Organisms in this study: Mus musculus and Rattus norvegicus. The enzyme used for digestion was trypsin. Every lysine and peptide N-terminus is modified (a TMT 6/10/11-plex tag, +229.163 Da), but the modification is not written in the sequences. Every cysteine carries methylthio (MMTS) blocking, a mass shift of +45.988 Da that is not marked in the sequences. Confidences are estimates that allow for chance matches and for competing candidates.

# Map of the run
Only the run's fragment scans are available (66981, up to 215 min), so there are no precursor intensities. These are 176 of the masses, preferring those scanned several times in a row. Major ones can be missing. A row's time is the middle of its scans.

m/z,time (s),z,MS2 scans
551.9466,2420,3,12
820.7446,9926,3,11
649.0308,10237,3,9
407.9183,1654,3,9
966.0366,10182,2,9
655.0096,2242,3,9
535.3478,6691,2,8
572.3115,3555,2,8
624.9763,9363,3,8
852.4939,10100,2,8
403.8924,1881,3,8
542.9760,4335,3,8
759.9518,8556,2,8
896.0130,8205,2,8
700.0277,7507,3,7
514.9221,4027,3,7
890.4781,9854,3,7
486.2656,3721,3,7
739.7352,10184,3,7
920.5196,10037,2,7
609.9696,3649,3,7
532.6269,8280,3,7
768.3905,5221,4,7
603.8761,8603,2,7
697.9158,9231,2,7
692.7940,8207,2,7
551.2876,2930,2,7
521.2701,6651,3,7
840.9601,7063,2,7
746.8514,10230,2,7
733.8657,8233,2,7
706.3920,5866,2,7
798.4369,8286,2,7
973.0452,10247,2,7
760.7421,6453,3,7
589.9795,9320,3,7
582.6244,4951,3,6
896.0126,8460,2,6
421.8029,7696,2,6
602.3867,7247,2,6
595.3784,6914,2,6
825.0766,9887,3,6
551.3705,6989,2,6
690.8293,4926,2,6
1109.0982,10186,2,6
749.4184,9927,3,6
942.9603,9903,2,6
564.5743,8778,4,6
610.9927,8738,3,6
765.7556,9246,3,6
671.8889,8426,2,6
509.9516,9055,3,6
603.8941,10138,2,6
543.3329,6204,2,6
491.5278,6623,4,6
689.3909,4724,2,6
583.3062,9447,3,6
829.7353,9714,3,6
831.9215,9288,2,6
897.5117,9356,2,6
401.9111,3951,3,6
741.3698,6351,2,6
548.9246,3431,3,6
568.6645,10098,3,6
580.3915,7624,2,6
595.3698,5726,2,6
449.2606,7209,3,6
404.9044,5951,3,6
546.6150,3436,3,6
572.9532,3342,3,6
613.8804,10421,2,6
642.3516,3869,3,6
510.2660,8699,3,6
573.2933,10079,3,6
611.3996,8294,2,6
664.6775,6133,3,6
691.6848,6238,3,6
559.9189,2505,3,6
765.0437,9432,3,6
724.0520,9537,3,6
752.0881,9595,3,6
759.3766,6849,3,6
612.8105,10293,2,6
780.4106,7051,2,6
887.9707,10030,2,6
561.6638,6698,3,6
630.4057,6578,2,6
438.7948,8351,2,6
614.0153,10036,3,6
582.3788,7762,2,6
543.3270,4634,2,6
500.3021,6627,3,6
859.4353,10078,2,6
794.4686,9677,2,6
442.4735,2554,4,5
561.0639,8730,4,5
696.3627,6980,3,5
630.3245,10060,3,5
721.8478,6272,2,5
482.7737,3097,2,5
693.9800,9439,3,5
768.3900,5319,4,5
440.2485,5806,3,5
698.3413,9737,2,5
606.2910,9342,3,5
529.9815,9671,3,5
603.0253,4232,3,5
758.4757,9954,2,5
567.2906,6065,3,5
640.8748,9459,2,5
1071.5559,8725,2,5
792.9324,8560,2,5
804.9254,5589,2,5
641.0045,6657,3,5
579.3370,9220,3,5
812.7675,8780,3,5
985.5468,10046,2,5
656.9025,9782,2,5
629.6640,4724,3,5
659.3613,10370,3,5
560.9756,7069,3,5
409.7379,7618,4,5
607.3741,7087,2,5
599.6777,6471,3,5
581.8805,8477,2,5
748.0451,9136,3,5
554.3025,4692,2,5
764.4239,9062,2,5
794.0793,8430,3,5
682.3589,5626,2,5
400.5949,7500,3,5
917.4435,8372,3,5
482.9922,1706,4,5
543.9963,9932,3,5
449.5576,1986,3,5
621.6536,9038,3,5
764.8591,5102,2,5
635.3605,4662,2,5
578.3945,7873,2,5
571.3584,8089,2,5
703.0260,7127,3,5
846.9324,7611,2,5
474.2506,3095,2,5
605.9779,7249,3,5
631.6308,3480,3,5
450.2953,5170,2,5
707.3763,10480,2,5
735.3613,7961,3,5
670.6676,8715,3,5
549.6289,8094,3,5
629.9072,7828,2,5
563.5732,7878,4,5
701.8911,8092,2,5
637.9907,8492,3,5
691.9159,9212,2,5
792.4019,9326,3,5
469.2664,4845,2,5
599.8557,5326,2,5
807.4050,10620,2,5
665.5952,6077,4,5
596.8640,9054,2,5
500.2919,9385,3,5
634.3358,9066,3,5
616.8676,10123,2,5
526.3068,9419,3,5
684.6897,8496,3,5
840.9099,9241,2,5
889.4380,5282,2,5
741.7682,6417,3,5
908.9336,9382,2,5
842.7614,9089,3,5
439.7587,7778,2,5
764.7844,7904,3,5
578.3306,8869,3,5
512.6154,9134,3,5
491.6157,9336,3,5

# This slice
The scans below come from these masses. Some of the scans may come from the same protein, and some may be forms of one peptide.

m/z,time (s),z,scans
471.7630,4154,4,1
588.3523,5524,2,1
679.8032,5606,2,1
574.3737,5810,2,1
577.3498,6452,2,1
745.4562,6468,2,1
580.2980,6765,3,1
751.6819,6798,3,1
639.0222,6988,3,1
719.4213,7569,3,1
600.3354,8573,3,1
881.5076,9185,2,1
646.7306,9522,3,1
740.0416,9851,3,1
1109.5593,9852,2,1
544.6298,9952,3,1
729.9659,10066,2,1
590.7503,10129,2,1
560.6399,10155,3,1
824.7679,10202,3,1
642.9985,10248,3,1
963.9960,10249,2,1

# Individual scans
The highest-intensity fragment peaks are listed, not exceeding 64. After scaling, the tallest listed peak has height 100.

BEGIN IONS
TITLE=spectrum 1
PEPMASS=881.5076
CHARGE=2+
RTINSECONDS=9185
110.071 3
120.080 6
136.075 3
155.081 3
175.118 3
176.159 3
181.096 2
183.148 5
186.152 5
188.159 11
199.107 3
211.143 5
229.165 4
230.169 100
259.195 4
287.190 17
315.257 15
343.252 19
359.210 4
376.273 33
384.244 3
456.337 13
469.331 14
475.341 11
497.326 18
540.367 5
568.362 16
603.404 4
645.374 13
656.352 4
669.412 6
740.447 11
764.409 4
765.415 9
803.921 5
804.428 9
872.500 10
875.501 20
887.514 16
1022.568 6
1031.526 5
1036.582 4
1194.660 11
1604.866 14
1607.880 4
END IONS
Match: GPLATAFPSSEVK
ID confidence: confident
Protein: Centromere/kinetochore protein zw10 homolog (Zw10, Q4V8C2, Rattus norvegicus)
Peak assignments: 120.08 [F immonium] | 183.15 [int PL-CO] | 211.14 [int PL] | 230.17 [intact tag] | 259.20 [a1] | 287.19 [b1] | 376.27 [y1] | 384.24 [b2] | 469.33 [a3] | 475.34 [y2] | 497.33 [b3] | 540.37 [a4] | 568.36 [b4] | 669.41 [b5] | 740.45 [b6] | 872.50 [parent-H2O++] | 875.50 [y6] | 887.51 [b7] | 1022.57 [y7] | 1194.66 [y9]

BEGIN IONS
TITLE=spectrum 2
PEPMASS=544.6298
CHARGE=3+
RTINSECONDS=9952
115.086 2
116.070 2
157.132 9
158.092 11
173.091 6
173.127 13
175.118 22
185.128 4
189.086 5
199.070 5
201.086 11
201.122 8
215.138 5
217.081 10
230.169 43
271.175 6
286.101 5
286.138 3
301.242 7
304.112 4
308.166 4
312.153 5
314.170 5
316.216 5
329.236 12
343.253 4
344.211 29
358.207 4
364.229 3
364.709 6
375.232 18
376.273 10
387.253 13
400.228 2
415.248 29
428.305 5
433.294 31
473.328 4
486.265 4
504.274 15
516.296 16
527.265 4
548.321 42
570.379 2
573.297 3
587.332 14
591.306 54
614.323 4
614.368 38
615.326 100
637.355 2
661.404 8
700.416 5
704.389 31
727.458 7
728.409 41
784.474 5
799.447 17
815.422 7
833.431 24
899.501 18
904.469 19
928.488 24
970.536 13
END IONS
Match: NAEALAELSESLR
ID confidence: confident
Protein: Probable E3 ubiquitin-protein ligase IRF2BPL (Irf2bpl, Q5EIC4, Rattus norvegicus)
Peak assignments: 157.13 [int AL-CO] | 158.09 [y1-NH3] | 173.09 [int AE-CO] | 173.13 [int LS-CO] | 175.12 [y1] | 185.13 [int AL] | 189.09 [int SE-CO] | 199.07 [int SE-H2O] | 201.09 [int AE] | 201.12 [int LS] | 217.08 [int SE] | 230.17 [intact tag] | 271.18 [y2-NH3] | 286.10 [int SES-H2O] | 304.11 [int SES] | 314.17 [int EAL] | 316.22 [a1] | 344.21 [b1] | 358.21 [y3-NH3] | 375.23 [y3] | 387.25 [a2] | 415.25 [b2] | 486.27 [y4-H2O] | 504.27 [y4] | 516.30 [a3] | 527.27 [b3-NH3] | 573.30 [y5-H2O] | 587.33 [a4] | 591.31 [y5] | 615.33 [b4] | 700.42 [a5] | 704.39 [y6] | 728.41 [b5] | 799.45 [b6] | 815.42 [y7-H2O] | 833.43 [y7] | 904.47 [y8] | 928.49 [b7]
Another precursor seems to contribute: VVDALGNAIDGK [z=3] - 376.27 [y1] | 428.31 [b2] | 433.29 [y2] | 548.32 [y3] | 614.37 [b4] | 661.40 [y4] | 784.47 [b6]

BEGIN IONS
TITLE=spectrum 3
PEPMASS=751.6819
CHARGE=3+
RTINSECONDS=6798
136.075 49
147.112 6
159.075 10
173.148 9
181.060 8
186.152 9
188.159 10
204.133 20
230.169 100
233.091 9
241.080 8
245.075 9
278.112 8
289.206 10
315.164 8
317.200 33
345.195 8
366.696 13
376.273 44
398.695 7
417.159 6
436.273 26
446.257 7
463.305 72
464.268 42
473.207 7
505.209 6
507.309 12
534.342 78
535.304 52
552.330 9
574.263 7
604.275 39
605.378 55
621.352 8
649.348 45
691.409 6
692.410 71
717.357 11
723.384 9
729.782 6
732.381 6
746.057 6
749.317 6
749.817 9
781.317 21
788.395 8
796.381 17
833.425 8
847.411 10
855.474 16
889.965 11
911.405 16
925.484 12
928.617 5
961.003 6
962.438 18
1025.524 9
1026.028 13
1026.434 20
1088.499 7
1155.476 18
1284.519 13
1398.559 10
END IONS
Match: SFANM(ox)DDEENYSAASK
ID confidence: confident
Protein: Centromere/kinetochore protein zw10 homolog (Zw10, Q4V8C2, Rattus norvegicus)
Peak assignments: 136.08 [Y immonium] | 159.08 [int SA] | 230.17 [intact tag] | 245.08 [int DE] | 278.11 [int NY] | 289.21 [a1] | 317.20 [b1] | 376.27 [y1] | 436.27 [a2] | 446.26 [b2-H2O] | 463.31 [y2] | 464.27 [b2] | 507.31 [a3] | 534.34 [y3] | 535.30 [b3] | 605.38 [y4] | 621.35 [a4] | 649.35 [b4] | 692.41 [y5] | 732.38 [b5-CH4SO] | 796.38 [b5] | 847.41 [b6-CH4SO] | 855.47 [y6] | 911.41 [b6] | 962.44 [b7-CH4SO] | 1026.43 [b7] | 1155.48 [b8] | 1284.52 [b9] | 1398.56 [b10]

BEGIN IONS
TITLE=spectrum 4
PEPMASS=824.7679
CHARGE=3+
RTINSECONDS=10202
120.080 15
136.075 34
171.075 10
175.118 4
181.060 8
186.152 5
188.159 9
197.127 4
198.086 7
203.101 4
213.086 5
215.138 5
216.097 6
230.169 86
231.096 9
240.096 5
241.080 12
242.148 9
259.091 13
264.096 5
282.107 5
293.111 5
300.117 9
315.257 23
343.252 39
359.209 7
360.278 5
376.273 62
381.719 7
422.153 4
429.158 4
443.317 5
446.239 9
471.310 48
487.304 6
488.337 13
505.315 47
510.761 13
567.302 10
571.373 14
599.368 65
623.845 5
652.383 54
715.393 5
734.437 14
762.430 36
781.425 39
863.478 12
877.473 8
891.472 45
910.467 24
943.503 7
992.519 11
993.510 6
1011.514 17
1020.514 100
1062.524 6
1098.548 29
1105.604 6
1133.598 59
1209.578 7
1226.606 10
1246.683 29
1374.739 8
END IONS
Match: LQQYEEIIQSTEEFEK
ID confidence: confident
Protein: Centromere/kinetochore protein zw10 homolog (Zw10, Q4V8C2, Rattus norvegicus)
Peak assignments: 120.08 [F immonium] | 136.08 [Y immonium] | 198.09 [int QS-H2O] | 203.10 [int TE-CO] | 213.09 [int TE-H2O] | 216.10 [int QS] | 230.17 [intact tag] | 231.10 [int TE] | 241.08 [int EE-H2O] | 242.15 [int IQ] | 259.09 [int EE] | 293.11 [int YE] | 315.26 [a1] | 343.25 [b1] | 376.27 [y1] | 422.15 [int YEE] | 443.32 [a2] | 471.31 [b2] | 487.30 [y2-H2O] | 505.32 [y2] | 571.37 [a3] | 599.37 [b3] | 652.38 [y3] | 734.44 [a4] | 762.43 [b4] | 781.43 [y4] | 863.48 [a5] | 891.47 [b5] | 910.47 [y5] | 992.52 [a6] | 993.51 [y6-H2O] | 1011.51 [y6] | 1020.51 [b6] | 1098.55 [y7] | 1105.60 [a7] | 1133.60 [b7] | 1209.58 [y8-NH3] | 1226.61 [y8] | 1246.68 [b8] | 1374.74 [b9]

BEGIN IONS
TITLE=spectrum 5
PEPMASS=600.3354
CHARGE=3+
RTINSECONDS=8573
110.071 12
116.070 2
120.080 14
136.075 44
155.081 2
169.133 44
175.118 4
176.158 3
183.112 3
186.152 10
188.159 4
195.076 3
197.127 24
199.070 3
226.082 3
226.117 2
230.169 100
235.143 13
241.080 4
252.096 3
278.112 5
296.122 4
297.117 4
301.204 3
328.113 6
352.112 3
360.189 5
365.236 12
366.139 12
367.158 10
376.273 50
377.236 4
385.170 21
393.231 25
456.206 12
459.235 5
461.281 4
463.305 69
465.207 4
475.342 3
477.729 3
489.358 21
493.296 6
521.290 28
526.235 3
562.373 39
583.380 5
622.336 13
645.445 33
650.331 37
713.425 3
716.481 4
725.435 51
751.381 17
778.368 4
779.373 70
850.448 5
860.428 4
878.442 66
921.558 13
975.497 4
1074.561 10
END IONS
Match: YQEEVPVYVSK
ID confidence: confident
Protein: Centromere/kinetochore protein zw10 homolog (Zw10, Q4V8C2, Rattus norvegicus)
Peak assignments: 136.08 [Y immonium] | 169.13 [int VP-CO] | 197.13 [int VP] | 230.17 [intact tag] | 360.19 [int PVY] | 365.24 [a1] | 376.27 [y1] | 393.23 [b1] | 461.28 [y6++] | 463.31 [y2] | 493.30 [a2] | 521.29 [b2] | 562.37 [y3] | 622.34 [a3] | 650.33 [b3] | 725.44 [y4] | 751.38 [a4] | 779.37 [b4] | 850.45 [a5] | 860.43 [b5-H2O] | 878.44 [b5] | 921.56 [y6] | 975.50 [b6] | 1074.56 [b7]

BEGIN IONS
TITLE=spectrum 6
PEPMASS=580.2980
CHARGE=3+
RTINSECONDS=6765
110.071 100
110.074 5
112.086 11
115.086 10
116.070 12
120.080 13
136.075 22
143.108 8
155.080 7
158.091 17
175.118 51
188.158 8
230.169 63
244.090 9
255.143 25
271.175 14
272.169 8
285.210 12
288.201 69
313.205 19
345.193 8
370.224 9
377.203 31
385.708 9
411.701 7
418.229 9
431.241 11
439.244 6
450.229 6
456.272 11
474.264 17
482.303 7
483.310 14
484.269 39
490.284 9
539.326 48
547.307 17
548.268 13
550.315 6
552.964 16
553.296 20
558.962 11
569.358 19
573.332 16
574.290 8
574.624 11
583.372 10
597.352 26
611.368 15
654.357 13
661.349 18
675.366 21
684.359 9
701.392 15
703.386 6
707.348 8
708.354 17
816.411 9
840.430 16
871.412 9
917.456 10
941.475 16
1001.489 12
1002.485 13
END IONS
Match: M(ox)GNLHTWDGPLPR
ID confidence: confident
Protein: Alpha-N-acetylglucosaminidase (Naglu, D3ZZL3, Rattus norvegicus)
Peak assignments: 110.07 [H immonium] | 112.09 [R-NH3 immonium] | 158.09 [y1-NH3] | 175.12 [y1] | 230.17 [intact tag] | 255.14 [y2-NH3] | 272.17 [y2] | 370.22 [b2-CH4SO] | 377.20 [b1] | 450.23 [b6++] | 482.30 [y4] | 484.27 [b3-CH4SO] | 539.33 [y5] | 548.27 [b3] | 558.96 [parent-CH4SO+++] | 574.29 [parent-H2O+++] | 574.62 [parent-NH3+++] | 597.35 [b4-CH4SO] | 654.36 [y6] | 661.35 [b4] | 840.43 [y7] | 941.48 [y8]
Another precursor seems to contribute: M(ox)LGQM(ox)TDQVADLR [z=3] - 288.20 [y2] | 474.26 [y4] | 490.28 [b2] | 547.31 [b3] | 573.33 [y5] | 675.37 [b4] | 701.39 [y6] | 816.41 [y7] | 917.46 [y8]

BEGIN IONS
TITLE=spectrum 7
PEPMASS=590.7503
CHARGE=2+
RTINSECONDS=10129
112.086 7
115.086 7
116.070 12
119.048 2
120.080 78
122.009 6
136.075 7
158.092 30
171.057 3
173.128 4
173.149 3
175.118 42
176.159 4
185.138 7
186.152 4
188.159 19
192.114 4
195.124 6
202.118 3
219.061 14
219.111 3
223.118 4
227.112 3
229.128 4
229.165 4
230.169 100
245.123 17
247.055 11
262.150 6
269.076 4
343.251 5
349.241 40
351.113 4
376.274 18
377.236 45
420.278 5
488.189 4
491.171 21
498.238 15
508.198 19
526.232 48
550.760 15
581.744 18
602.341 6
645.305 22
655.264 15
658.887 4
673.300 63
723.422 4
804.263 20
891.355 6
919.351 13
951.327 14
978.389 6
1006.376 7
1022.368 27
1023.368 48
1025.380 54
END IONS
Match: FCFPCSR
ID confidence: confident
Protein: Probable E3 ubiquitin-protein ligase IRF2BPL (Irf2bpl, Q5EIC4, Rattus norvegicus) (or a close relative)
Peak assignments: 112.09 [R-NH3 immonium] | 120.08 [F immonium] | 158.09 [y1-NH3] | 175.12 [y1] | 219.06 [int PC-CO] | 230.17 [intact tag] | 245.12 [y2-NH3] | 247.06 [int PC] | 262.15 [y2] | 349.24 [a1] | 377.24 [b1] | 491.17 [y4-NH3] | 498.24 [a2] | 508.20 [y4] | 526.23 [b2] | 581.74 [parent-H2O++] | 645.31 [a3] | 655.26 [y5] | 673.30 [b3] | 804.26 [y6] | 891.36 [a5] | 919.35 [b5] | 978.39 [a6] | 1006.38 [b6]

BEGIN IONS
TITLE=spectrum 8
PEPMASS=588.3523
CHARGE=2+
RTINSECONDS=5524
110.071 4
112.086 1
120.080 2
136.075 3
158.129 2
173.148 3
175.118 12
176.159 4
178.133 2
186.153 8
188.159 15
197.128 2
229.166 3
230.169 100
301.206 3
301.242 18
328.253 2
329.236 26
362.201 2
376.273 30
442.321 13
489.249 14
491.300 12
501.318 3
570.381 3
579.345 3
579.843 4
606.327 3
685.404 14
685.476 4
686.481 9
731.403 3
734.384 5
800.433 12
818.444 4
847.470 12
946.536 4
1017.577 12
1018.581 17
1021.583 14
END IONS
Match: no peptide assigned

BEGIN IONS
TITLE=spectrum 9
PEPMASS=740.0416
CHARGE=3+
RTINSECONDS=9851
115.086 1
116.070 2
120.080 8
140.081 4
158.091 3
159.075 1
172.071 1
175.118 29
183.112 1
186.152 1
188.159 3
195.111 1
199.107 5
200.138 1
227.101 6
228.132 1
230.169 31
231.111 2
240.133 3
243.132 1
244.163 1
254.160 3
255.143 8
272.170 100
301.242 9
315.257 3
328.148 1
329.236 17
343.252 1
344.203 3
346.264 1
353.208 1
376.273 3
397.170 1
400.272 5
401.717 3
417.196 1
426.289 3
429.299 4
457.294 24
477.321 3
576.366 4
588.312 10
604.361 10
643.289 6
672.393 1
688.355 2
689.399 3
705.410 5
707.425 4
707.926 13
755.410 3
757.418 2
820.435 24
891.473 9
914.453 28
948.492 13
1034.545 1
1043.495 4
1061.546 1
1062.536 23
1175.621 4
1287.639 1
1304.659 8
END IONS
Match: VQFTDAGNLEPETSLDPR
ID confidence: confident
Protein: Centromere/kinetochore protein zw10 homolog (Zw10, Q4V8C2, Rattus norvegicus)
Peak assignments: 120.08 [F immonium] | 158.09 [y1-NH3] | 172.07 [int GN] | 175.12 [y1] | 199.11 [int EP-CO] | 200.14 [int NL-CO] | 227.10 [int EP] | 228.13 [int NL] | 230.17 [intact tag] | 243.13 [int LE] | 254.16 [y2-H2O] | 255.14 [y2-NH3] | 272.17 [y2] | 301.24 [a1] | 328.15 [int PET] | 329.24 [b1] | 417.20 [int TSLD] | 429.30 [a2] | 457.29 [b2] | 576.37 [a3] | 604.36 [b3] | 643.29 [int PETSLD] | 688.36 [y6] | 705.41 [b4] | 820.44 [b5] | 891.47 [b6] | 914.45 [y8] | 948.49 [b7] | 1034.55 [a8] | 1043.50 [y9] | 1062.54 [b8] | 1175.62 [b9] | 1287.64 [b10-NH3] | 1304.66 [b10]

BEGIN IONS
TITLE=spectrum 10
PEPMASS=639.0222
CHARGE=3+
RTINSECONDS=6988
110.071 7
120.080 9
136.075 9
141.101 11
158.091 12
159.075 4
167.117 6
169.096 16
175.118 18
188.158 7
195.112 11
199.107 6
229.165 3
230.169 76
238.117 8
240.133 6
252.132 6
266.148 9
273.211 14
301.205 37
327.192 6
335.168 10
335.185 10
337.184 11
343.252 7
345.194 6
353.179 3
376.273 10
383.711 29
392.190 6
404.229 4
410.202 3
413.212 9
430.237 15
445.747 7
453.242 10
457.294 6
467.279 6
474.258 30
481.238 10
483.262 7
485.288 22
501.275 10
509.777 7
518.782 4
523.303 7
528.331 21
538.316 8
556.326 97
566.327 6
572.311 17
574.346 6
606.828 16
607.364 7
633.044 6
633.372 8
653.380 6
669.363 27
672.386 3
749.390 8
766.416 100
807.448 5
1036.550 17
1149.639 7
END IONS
Match: APSAPPGTGALPPAAPTGR
ID confidence: confident
Protein: Probable E3 ubiquitin-protein ligase IRF2BPL (Irf2bpl, Q5EIC4, Rattus norvegicus)
Peak assignments: 141.10 [int AP-CO] | 158.09 [y1-NH3] | 159.08 [int SA] | 167.12 [int PP-CO] | 169.10 [int AP] | 175.12 [y1] | 195.11 [int PP] | 199.11 [int PT] | 230.17 [intact tag] | 240.13 [int PAA] | 252.13 [int PPG] | 266.15 [int APP] | 273.21 [a1] | 301.21 [b1] | 335.19 [y7++] | 337.18 [int PPAA] | 353.18 [int PSAP] | 383.71 [y8++] | 410.20 [int PPGTG] | 413.21 [y4-NH3] | 430.24 [y4] | 457.29 [a3] | 467.28 [b3-H2O] | 481.24 [int PPGTGA] | 483.26 [y5-H2O] | 485.29 [b3] | 501.28 [y5] | 528.33 [a4] | 538.32 [b4-H2O] | 556.33 [b4] | 572.31 [y6] | 653.38 [b5] | 669.36 [y7] | 749.39 [y8-NH3] | 766.42 [y8] | 807.45 [b7] | 1036.55 [b10] | 1149.64 [b11]

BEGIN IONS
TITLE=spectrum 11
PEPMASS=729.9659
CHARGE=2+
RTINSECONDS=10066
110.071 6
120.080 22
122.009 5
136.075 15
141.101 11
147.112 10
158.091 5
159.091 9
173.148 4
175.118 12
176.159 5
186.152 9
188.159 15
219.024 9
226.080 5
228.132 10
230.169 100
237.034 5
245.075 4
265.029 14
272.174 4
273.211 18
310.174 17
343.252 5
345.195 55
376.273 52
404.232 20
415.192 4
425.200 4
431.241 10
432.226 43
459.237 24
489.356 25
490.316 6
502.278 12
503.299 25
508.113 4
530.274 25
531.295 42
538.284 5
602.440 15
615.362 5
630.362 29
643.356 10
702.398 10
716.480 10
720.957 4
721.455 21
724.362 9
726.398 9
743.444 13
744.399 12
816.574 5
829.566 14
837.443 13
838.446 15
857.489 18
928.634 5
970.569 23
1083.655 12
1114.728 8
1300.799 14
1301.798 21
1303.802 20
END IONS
Match: DSVVLNLLK
ID confidence: confident
Protein: Centromere/kinetochore protein zw10 homolog (Zw10, Q4V8C2, Rattus norvegicus)
Peak assignments: 228.13 [int LN] | 230.17 [intact tag] | 345.20 [b1] | 376.27 [y1] | 404.23 [a2] | 432.23 [b2] | 489.36 [y2] | 503.30 [a3] | 531.30 [b3] | 602.44 [y3] | 630.36 [b4] | 716.48 [y4] | 720.96 [parent-H2O++] | 721.46 [parent-NH3++] | 743.44 [b5] | 829.57 [y5] | 857.49 [b6] | 928.63 [y6] | 970.57 [b7] | 1083.66 [b8] | 1114.73 [y8]

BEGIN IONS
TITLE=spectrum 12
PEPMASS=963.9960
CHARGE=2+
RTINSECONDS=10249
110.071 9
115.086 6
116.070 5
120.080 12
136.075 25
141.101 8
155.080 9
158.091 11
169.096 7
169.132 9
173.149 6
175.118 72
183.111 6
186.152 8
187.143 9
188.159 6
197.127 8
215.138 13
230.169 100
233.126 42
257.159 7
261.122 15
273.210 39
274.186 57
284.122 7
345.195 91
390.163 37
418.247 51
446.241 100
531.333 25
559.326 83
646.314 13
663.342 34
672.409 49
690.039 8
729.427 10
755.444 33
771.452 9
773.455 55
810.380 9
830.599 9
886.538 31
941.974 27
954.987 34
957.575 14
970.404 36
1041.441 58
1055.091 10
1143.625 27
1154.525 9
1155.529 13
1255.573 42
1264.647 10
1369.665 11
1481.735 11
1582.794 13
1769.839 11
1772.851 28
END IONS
Match: DTLLTLAGCTPYEVR
ID confidence: confident
Protein: Probable E3 ubiquitin-protein ligase IRF2BPL (Irf2bpl, Q5EIC4, Rattus norvegicus)
Peak assignments: 136.08 [Y immonium] | 158.09 [y1-NH3] | 175.12 [y1] | 187.14 [int TL-CO] | 197.13 [int TL-H2O] | 215.14 [int TL] | 230.17 [intact tag] | 233.13 [int PY-CO] | 257.16 [y2-NH3] | 261.12 [int PY] | 274.19 [y2] | 345.20 [b1] | 390.16 [int PYE] | 418.25 [a2] | 446.24 [b2] | 531.33 [a3] | 559.33 [b3] | 646.31 [y5-NH3] | 663.34 [y5] | 672.41 [b4] | 755.44 [b5-H2O] | 773.46 [b5] | 886.54 [b6] | 954.99 [parent-H2O++] | 957.58 [b7] | 970.40 [y8] | 1041.44 [y9] | 1154.53 [y10] | 1155.53 [y10 isotope] | 1255.57 [y11] | 1264.65 [b10] | 1481.74 [y13] | 1582.79 [y14]

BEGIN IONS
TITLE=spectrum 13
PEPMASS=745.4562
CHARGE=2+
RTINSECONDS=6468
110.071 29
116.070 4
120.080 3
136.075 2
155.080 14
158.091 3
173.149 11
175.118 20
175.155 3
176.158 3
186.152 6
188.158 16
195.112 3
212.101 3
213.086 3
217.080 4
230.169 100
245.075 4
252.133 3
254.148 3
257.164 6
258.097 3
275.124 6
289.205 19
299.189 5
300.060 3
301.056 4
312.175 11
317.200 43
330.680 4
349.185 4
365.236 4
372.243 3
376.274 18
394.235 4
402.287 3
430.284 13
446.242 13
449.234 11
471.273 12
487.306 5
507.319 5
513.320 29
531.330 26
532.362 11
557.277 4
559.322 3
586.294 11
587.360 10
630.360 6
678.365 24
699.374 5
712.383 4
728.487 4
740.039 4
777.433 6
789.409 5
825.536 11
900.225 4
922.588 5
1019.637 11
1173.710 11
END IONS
Match: SPGPPPPVGVK
ID confidence: confident
Protein: Probable E3 ubiquitin-protein ligase IRF2BPL (Irf2bpl, Q5EIC4, Rattus norvegicus)
Peak assignments: 230.17 [intact tag] | 252.13 [int PGP] | 254.15 [int PVG] | 289.21 [a1] | 317.20 [b1] | 349.19 [int PGPP] | 376.27 [y1] | 471.27 [b3] | 532.36 [y3] | 587.36 [y10++] | 728.49 [y5] | 825.54 [y6] | 922.59 [y7] | 1019.64 [y8] | 1173.71 [y10]
Another precursor seems to contribute: SLTM(ox)VEDNDDEEEDGDELLHHHR [z=4] - 175.12 [y1] | 312.18 [y2] | 430.28 [b2] | 449.23 [y3] | 531.33 [b3] | 586.29 [y4] | 678.37 [b4] | 699.37 [y5] | 777.43 [b5]

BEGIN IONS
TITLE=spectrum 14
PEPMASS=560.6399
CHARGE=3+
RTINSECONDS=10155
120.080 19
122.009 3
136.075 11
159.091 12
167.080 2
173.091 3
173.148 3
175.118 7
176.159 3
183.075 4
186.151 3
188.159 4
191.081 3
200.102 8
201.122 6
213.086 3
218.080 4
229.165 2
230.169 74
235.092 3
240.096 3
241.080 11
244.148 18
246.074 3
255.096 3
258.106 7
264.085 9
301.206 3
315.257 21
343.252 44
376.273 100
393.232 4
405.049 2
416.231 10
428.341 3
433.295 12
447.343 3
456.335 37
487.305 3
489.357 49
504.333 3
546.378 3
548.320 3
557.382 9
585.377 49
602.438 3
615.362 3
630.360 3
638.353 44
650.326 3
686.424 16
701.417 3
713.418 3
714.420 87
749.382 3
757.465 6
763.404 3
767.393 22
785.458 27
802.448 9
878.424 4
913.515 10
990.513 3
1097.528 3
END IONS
Match: LLEEAQECLK
ID confidence: confident
Protein: Centromere/kinetochore protein zw10 homolog (Zw10, Q4V8C2, Rattus norvegicus)
Peak assignments: 200.10 [int AQ] | 230.17 [intact tag] | 240.10 [int QE-H2O] | 258.11 [int QE] | 315.26 [a1] | 343.25 [b1] | 376.27 [y1] | 428.34 [a2] | 456.34 [b2] | 489.36 [y2] | 557.38 [a3] | 585.38 [b3] | 638.35 [y3] | 686.42 [a4] | 714.42 [b4] | 749.38 [y4-H2O] | 757.47 [a5] | 767.39 [y4] | 785.46 [b5] | 878.42 [y5-NH3] | 913.52 [b6]

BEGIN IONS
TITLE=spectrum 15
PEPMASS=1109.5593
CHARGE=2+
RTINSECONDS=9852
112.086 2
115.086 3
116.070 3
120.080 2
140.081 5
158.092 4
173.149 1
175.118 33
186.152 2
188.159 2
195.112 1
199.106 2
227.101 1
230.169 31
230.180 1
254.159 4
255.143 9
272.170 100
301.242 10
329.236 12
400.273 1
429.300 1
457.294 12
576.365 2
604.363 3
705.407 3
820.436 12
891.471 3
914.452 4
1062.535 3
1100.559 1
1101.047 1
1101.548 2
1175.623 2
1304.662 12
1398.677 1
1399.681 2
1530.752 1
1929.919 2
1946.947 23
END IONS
The same neutral mass as scan 9, in a different charge state and at about the same time. The peaks in common include that scan's b5, b6, b8, b9, b10, y1, y2 and y8.
Match: VQFTDAGNLEPETSLDPR
ID confidence: confident
Protein: Centromere/kinetochore protein zw10 homolog (Zw10, Q4V8C2, Rattus norvegicus)
Peak assignments: 112.09 [R-NH3 immonium] | 120.08 [F immonium] | 158.09 [y1-NH3] | 175.12 [y1] | 199.11 [int EP-CO] | 227.10 [int EP] | 230.17 [intact tag] | 254.16 [y2-H2O] | 255.14 [y2-NH3] | 272.17 [y2] | 301.24 [a1] | 329.24 [b1] | 429.30 [a2] | 457.29 [b2] | 576.37 [a3] | 604.36 [b3] | 705.41 [b4] | 820.44 [b5] | 891.47 [b6] | 914.45 [y8] | 1062.54 [b8] | 1100.56 [parent-H2O++] | 1101.05 [parent-NH3++] | 1101.55 [parent-NH3++ isotope] | 1175.62 [b9] | 1304.66 [b10] | 1398.68 [y13] | 1399.68 [y13 isotope] | 1530.75 [b12] | 1929.92 [b16-NH3] | 1946.95 [b16]

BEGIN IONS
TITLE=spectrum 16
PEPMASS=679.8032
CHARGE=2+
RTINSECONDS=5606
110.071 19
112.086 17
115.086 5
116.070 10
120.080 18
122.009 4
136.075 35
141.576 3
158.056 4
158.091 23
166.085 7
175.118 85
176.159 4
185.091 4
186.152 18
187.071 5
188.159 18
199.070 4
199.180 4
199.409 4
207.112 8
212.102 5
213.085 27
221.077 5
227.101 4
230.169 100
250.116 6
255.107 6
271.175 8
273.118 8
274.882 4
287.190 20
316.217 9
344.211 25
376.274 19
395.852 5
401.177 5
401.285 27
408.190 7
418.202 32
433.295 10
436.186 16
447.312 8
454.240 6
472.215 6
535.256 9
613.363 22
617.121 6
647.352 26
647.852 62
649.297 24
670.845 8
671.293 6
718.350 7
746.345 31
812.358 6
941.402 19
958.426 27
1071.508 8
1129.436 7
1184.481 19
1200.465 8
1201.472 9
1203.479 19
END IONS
Match: GCVNYEGADR
ID confidence: confident
Protein: Probable E3 ubiquitin-protein ligase IRF2BPL (Irf2bpl, Q5EIC4, Rattus norvegicus) (or a close relative)
Peak assignments: 112.09 [R-NH3 immonium] | 136.08 [Y immonium] | 158.09 [y1-NH3] | 175.12 [y1] | 230.17 [intact tag] | 273.12 [y2-NH3] | 287.19 [b1] | 401.18 [y4-NH3] | 408.19 [a2] | 418.20 [y4] | 436.19 [b2] | 535.26 [b3] | 649.30 [b4] | 671.29 [parent-NH3++] | 812.36 [b5] | 941.40 [b6] | 1184.48 [b9]
Another precursor seems to contribute: NEGSEPDLIR [z=2] - 401.29 [y3] | 613.36 [y5] | 746.35 [b5] | 958.43 [b7] | 1071.51 [b8]

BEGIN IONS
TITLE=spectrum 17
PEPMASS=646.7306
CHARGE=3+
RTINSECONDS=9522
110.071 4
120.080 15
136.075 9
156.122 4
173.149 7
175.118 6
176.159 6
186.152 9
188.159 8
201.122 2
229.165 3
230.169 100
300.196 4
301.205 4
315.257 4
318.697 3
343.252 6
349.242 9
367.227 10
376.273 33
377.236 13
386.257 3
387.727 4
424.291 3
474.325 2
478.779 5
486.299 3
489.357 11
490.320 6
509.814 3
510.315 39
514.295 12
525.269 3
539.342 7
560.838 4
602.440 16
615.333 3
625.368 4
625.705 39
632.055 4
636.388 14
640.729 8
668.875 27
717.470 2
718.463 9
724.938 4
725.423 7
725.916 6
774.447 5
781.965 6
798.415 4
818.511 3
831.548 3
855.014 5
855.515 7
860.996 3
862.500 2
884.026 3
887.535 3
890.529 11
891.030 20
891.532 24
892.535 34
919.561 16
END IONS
Match: FLKGDTTDLLK
ID confidence: confident
Protein: Centromere/kinetochore protein zw10 homolog (Zw10, Q4V8C2, Rattus norvegicus)
Peak assignments: 120.08 [F immonium] | 230.17 [intact tag] | 349.24 [a1] | 376.27 [y1] | 377.24 [b1] | 424.29 [b3++] | 489.36 [y2] | 490.32 [b2] | 510.32 [b5++] | 560.84 [b6++] | 602.44 [y3] | 640.73 [parent-H2O+++] | 668.88 [b8++] | 717.47 [y4] | 724.94 [y9++] | 725.42 [b9++] | 781.97 [b10++] | 818.51 [y5] | 919.56 [y6]

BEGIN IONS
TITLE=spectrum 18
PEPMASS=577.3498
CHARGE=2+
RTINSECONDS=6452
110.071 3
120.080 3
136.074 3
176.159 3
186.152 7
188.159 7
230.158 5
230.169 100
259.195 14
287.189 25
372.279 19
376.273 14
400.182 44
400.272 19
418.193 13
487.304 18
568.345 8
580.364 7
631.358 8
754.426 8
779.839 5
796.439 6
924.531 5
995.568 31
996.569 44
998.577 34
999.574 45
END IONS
Match: GLSSGFK
ID confidence: confident
Protein: Probable E3 ubiquitin-protein ligase IRF2BPL (Irf2bpl, Q5EIC4, Rattus norvegicus)
Peak assignments: 120.08 [F immonium] | 230.17 [intact tag] | 259.20 [a1] | 287.19 [b1] | 372.28 [a2] | 376.27 [y1] | 400.27 [b2] | 487.30 [b3] | 568.35 [parent-H2O++] | 580.36 [y3] | 631.36 [b5] | 754.43 [y5]

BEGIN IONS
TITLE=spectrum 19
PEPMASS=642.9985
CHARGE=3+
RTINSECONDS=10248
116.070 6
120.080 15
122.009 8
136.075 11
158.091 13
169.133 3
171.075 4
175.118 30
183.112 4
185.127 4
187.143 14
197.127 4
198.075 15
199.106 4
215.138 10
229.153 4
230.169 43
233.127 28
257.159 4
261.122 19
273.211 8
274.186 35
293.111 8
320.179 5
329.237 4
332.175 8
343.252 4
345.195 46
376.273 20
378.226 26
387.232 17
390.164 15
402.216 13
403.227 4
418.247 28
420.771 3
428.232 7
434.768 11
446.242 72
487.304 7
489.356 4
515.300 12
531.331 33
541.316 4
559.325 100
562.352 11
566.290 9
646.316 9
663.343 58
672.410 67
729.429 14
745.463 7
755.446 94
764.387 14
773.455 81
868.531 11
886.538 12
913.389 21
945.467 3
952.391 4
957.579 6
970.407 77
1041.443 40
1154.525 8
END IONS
The same neutral mass as scan 12, at another charge and at about the same time. Recurring here: that scan's b6, b7, y1, y2, y5, y8, y9 and y10.
Match: DTLLTLAGCTPYEVR
ID confidence: confident
Protein: Probable E3 ubiquitin-protein ligase IRF2BPL (Irf2bpl, Q5EIC4, Rattus norvegicus)
Peak assignments: 136.08 [Y immonium] | 158.09 [y1-NH3] | 175.12 [y1] | 185.13 [int LA] | 187.14 [int TL-CO] | 197.13 [int TL-H2O] | 199.11 [int TP] | 215.14 [int TL] | 230.17 [intact tag] | 233.13 [int PY-CO] | 257.16 [y2-NH3] | 261.12 [int PY] | 274.19 [y2] | 293.11 [int YE] | 332.18 [y5++] | 345.20 [b1] | 390.16 [int PYE] | 403.23 [y3] | 418.25 [a2] | 428.23 [b2-H2O] | 446.24 [b2] | 531.33 [a3] | 541.32 [b3-H2O] | 559.33 [b3] | 566.29 [y4] | 646.32 [y5-NH3] | 663.34 [y5] | 672.41 [b4] | 745.46 [a5] | 755.45 [b5-H2O] | 764.39 [y6] | 773.46 [b5] | 868.53 [b6-H2O] | 886.54 [b6] | 913.39 [y7] | 952.39 [y8-H2O] | 957.58 [b7] | 970.41 [y8] | 1041.44 [y9] | 1154.53 [y10]

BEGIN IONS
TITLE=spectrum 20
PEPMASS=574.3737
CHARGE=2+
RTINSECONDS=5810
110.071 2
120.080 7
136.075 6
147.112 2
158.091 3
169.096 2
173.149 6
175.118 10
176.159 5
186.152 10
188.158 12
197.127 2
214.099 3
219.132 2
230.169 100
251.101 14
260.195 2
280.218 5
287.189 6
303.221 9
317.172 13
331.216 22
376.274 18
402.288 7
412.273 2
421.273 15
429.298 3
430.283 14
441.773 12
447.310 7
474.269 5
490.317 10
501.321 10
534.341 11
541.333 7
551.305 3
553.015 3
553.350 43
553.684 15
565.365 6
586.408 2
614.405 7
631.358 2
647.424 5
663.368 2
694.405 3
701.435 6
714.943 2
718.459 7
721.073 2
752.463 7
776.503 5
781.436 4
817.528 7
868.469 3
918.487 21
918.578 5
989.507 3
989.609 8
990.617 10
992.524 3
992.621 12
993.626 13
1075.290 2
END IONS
Match: TVALSAK
ID confidence: confident
Protein: Probable E3 ubiquitin-protein ligase IRF2BPL (Irf2bpl, Q5EIC4, Rattus norvegicus)
Peak assignments: 230.17 [intact tag] | 303.22 [a1] | 331.22 [b1] | 376.27 [y1] | 402.29 [a2] | 412.27 [b2-H2O] | 429.30 [y2-H2O] | 430.28 [b2] | 447.31 [y2] | 501.32 [b3] | 534.34 [y3] | 565.37 [parent-H2O++] | 586.41 [a4] | 614.41 [b4] | 647.42 [y4] | 701.44 [b5] | 718.46 [y5] | 817.53 [y6]

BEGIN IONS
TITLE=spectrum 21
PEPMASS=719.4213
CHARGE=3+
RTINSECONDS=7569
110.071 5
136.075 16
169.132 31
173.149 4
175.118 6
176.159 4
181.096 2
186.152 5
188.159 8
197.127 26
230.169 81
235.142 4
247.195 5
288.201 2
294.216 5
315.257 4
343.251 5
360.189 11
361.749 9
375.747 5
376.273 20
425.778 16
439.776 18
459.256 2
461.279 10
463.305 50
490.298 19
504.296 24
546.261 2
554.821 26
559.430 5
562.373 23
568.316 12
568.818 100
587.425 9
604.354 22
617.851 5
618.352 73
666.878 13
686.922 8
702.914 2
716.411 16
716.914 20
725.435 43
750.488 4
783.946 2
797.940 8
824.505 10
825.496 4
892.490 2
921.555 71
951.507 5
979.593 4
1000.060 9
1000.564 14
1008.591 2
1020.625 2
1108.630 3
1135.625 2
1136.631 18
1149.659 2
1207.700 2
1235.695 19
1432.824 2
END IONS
Relative to scan 5, the neutral mass is about 357.26 Da heavier. The peaks in common include scan 5's y1, y2, y3, y4, y6 and y6++. Shifted by that mass: scan 5's b1 to 750.49 (b2 here), b4 to 1136.63 (b5 here), b5 to 1235.70 (b6 here).
Match: KYQEEVPVYVSK
ID confidence: confident
Protein: Centromere/kinetochore protein zw10 homolog (Zw10, Q4V8C2, Rattus norvegicus)
Peak assignments: 136.08 [Y immonium] | 169.13 [int VP-CO] | 197.13 [int VP] | 230.17 [intact tag] | 294.22 [b1++] | 360.19 [int PVY] | 375.75 [b2++] | 376.27 [y1] | 439.78 [b3++] | 459.26 [int VPVY] | 461.28 [y6++] | 463.31 [y2] | 504.30 [b4++] | 559.43 [a1] | 562.37 [y3] | 568.82 [b5++] | 587.43 [b1] | 618.35 [b6++] | 666.88 [b7++] | 716.41 [b8++] | 716.91 [b8++ isotope] | 725.44 [y4] | 750.49 [b2] | 797.94 [b9++] | 824.51 [y5] | 921.56 [y6] | 1020.63 [y7] | 1108.63 [a5] | 1136.63 [b5] | 1149.66 [y8] | 1207.70 [a6] | 1235.70 [b6]

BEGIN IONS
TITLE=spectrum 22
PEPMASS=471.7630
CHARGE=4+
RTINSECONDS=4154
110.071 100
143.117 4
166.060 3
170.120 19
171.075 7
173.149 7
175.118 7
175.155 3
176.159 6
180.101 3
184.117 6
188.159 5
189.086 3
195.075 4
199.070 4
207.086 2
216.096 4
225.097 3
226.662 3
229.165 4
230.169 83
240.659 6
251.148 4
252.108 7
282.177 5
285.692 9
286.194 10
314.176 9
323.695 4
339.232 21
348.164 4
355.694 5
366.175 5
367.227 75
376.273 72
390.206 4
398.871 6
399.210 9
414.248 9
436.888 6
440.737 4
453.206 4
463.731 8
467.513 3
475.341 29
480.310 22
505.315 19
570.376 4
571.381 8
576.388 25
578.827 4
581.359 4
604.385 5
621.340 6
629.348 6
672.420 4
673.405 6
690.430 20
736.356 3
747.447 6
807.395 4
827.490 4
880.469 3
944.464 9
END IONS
Match: HLM(ox)TSEIHNTVK
ID confidence: confident
Protein: Centromere/kinetochore protein zw10 homolog (Zw10, Q4V8C2, Rattus norvegicus)
Peak assignments: 110.07 [H immonium] | 171.08 [int TS-H2O] | 184.12 [b1++] | 189.09 [int TS] | 216.10 [int NT] | 230.17 [intact tag] | 240.66 [b2++] | 251.15 [int IH] | 252.11 [int HN] | 314.18 [b3++] | 339.23 [a1] | 355.69 [b4-H2O++] | 367.23 [b1] | 376.27 [y1] | 398.87 [b8+++] | 399.21 [b5-H2O++] | 414.25 [y5++] | 436.89 [b9+++] | 463.73 [b6-H2O++] | 475.34 [y2] | 480.31 [b2] | 576.39 [y3] | 578.83 [y8++] | 629.35 [y9++] | 672.42 [y4-H2O] | 673.41 [y4-NH3] | 690.43 [y4] | 827.49 [y5] | 880.47 [b6-CH4SO] | 944.46 [b6]

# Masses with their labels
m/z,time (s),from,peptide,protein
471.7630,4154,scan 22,HLM(ox)TSEIHNTVK,Zw10
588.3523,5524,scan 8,unlabelled,-
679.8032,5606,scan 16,GCVNYEGADR,Irf2bpl (or a close relative)
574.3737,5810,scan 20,TVALSAK,Irf2bpl
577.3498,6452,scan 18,GLSSGFK,Irf2bpl
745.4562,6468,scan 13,SPGPPPPVGVK,Irf2bpl
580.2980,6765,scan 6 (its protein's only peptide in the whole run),M(ox)GNLHTWDGPLPR,Naglu (rests on one peptide)
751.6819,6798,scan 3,SFANM(ox)DDEENYSAASK,Zw10
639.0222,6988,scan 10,APSAPPGTGALPPAAPTGR,Irf2bpl
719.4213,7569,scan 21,KYQEEVPVYVSK,Zw10
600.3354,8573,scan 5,YQEEVPVYVSK,Zw10
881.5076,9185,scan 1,GPLATAFPSSEVK,Zw10
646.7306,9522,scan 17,FLKGDTTDLLK,Zw10
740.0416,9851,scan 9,VQFTDAGNLEPETSLDPR,Zw10
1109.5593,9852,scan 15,VQFTDAGNLEPETSLDPR,Zw10
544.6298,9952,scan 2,NAEALAELSESLR,Irf2bpl
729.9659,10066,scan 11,DSVVLNLLK,Zw10
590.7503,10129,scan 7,FCFPCSR,Irf2bpl (or a close relative)
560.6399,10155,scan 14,LLEEAQECLK,Zw10
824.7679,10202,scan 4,LQQYEEIIQSTEEFEK,Zw10
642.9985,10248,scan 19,DTLLTLAGCTPYEVR,Irf2bpl
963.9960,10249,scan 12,DTLLTLAGCTPYEVR,Irf2bpl

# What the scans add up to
- Scans 1, 3, 4, 5, 9, 11, 14, 15, 17, 21 and 22: 10 peptides of Centromere/kinetochore protein zw10 homolog (Zw10, Q4V8C2, Rattus norvegicus). These scans cover residues 102-110, 137-146, 357-372, 379-389, 412-423, 451-468, 607-622, 706-717 and 744-756 of its 777 residues.
- Scans 2, 7, 10, 12, 13, 16, 18, 19 and 20: 8 peptides of Probable E3 ubiquitin-protein ligase IRF2BPL (Irf2bpl, Q5EIC4, Rattus norvegicus). These scans cover residues 37-46, 69-86, 337-349, 364-378, 439-445, 504-522 and 725-731 of its 783 residues. 2 of the peptides could also come from a close relative.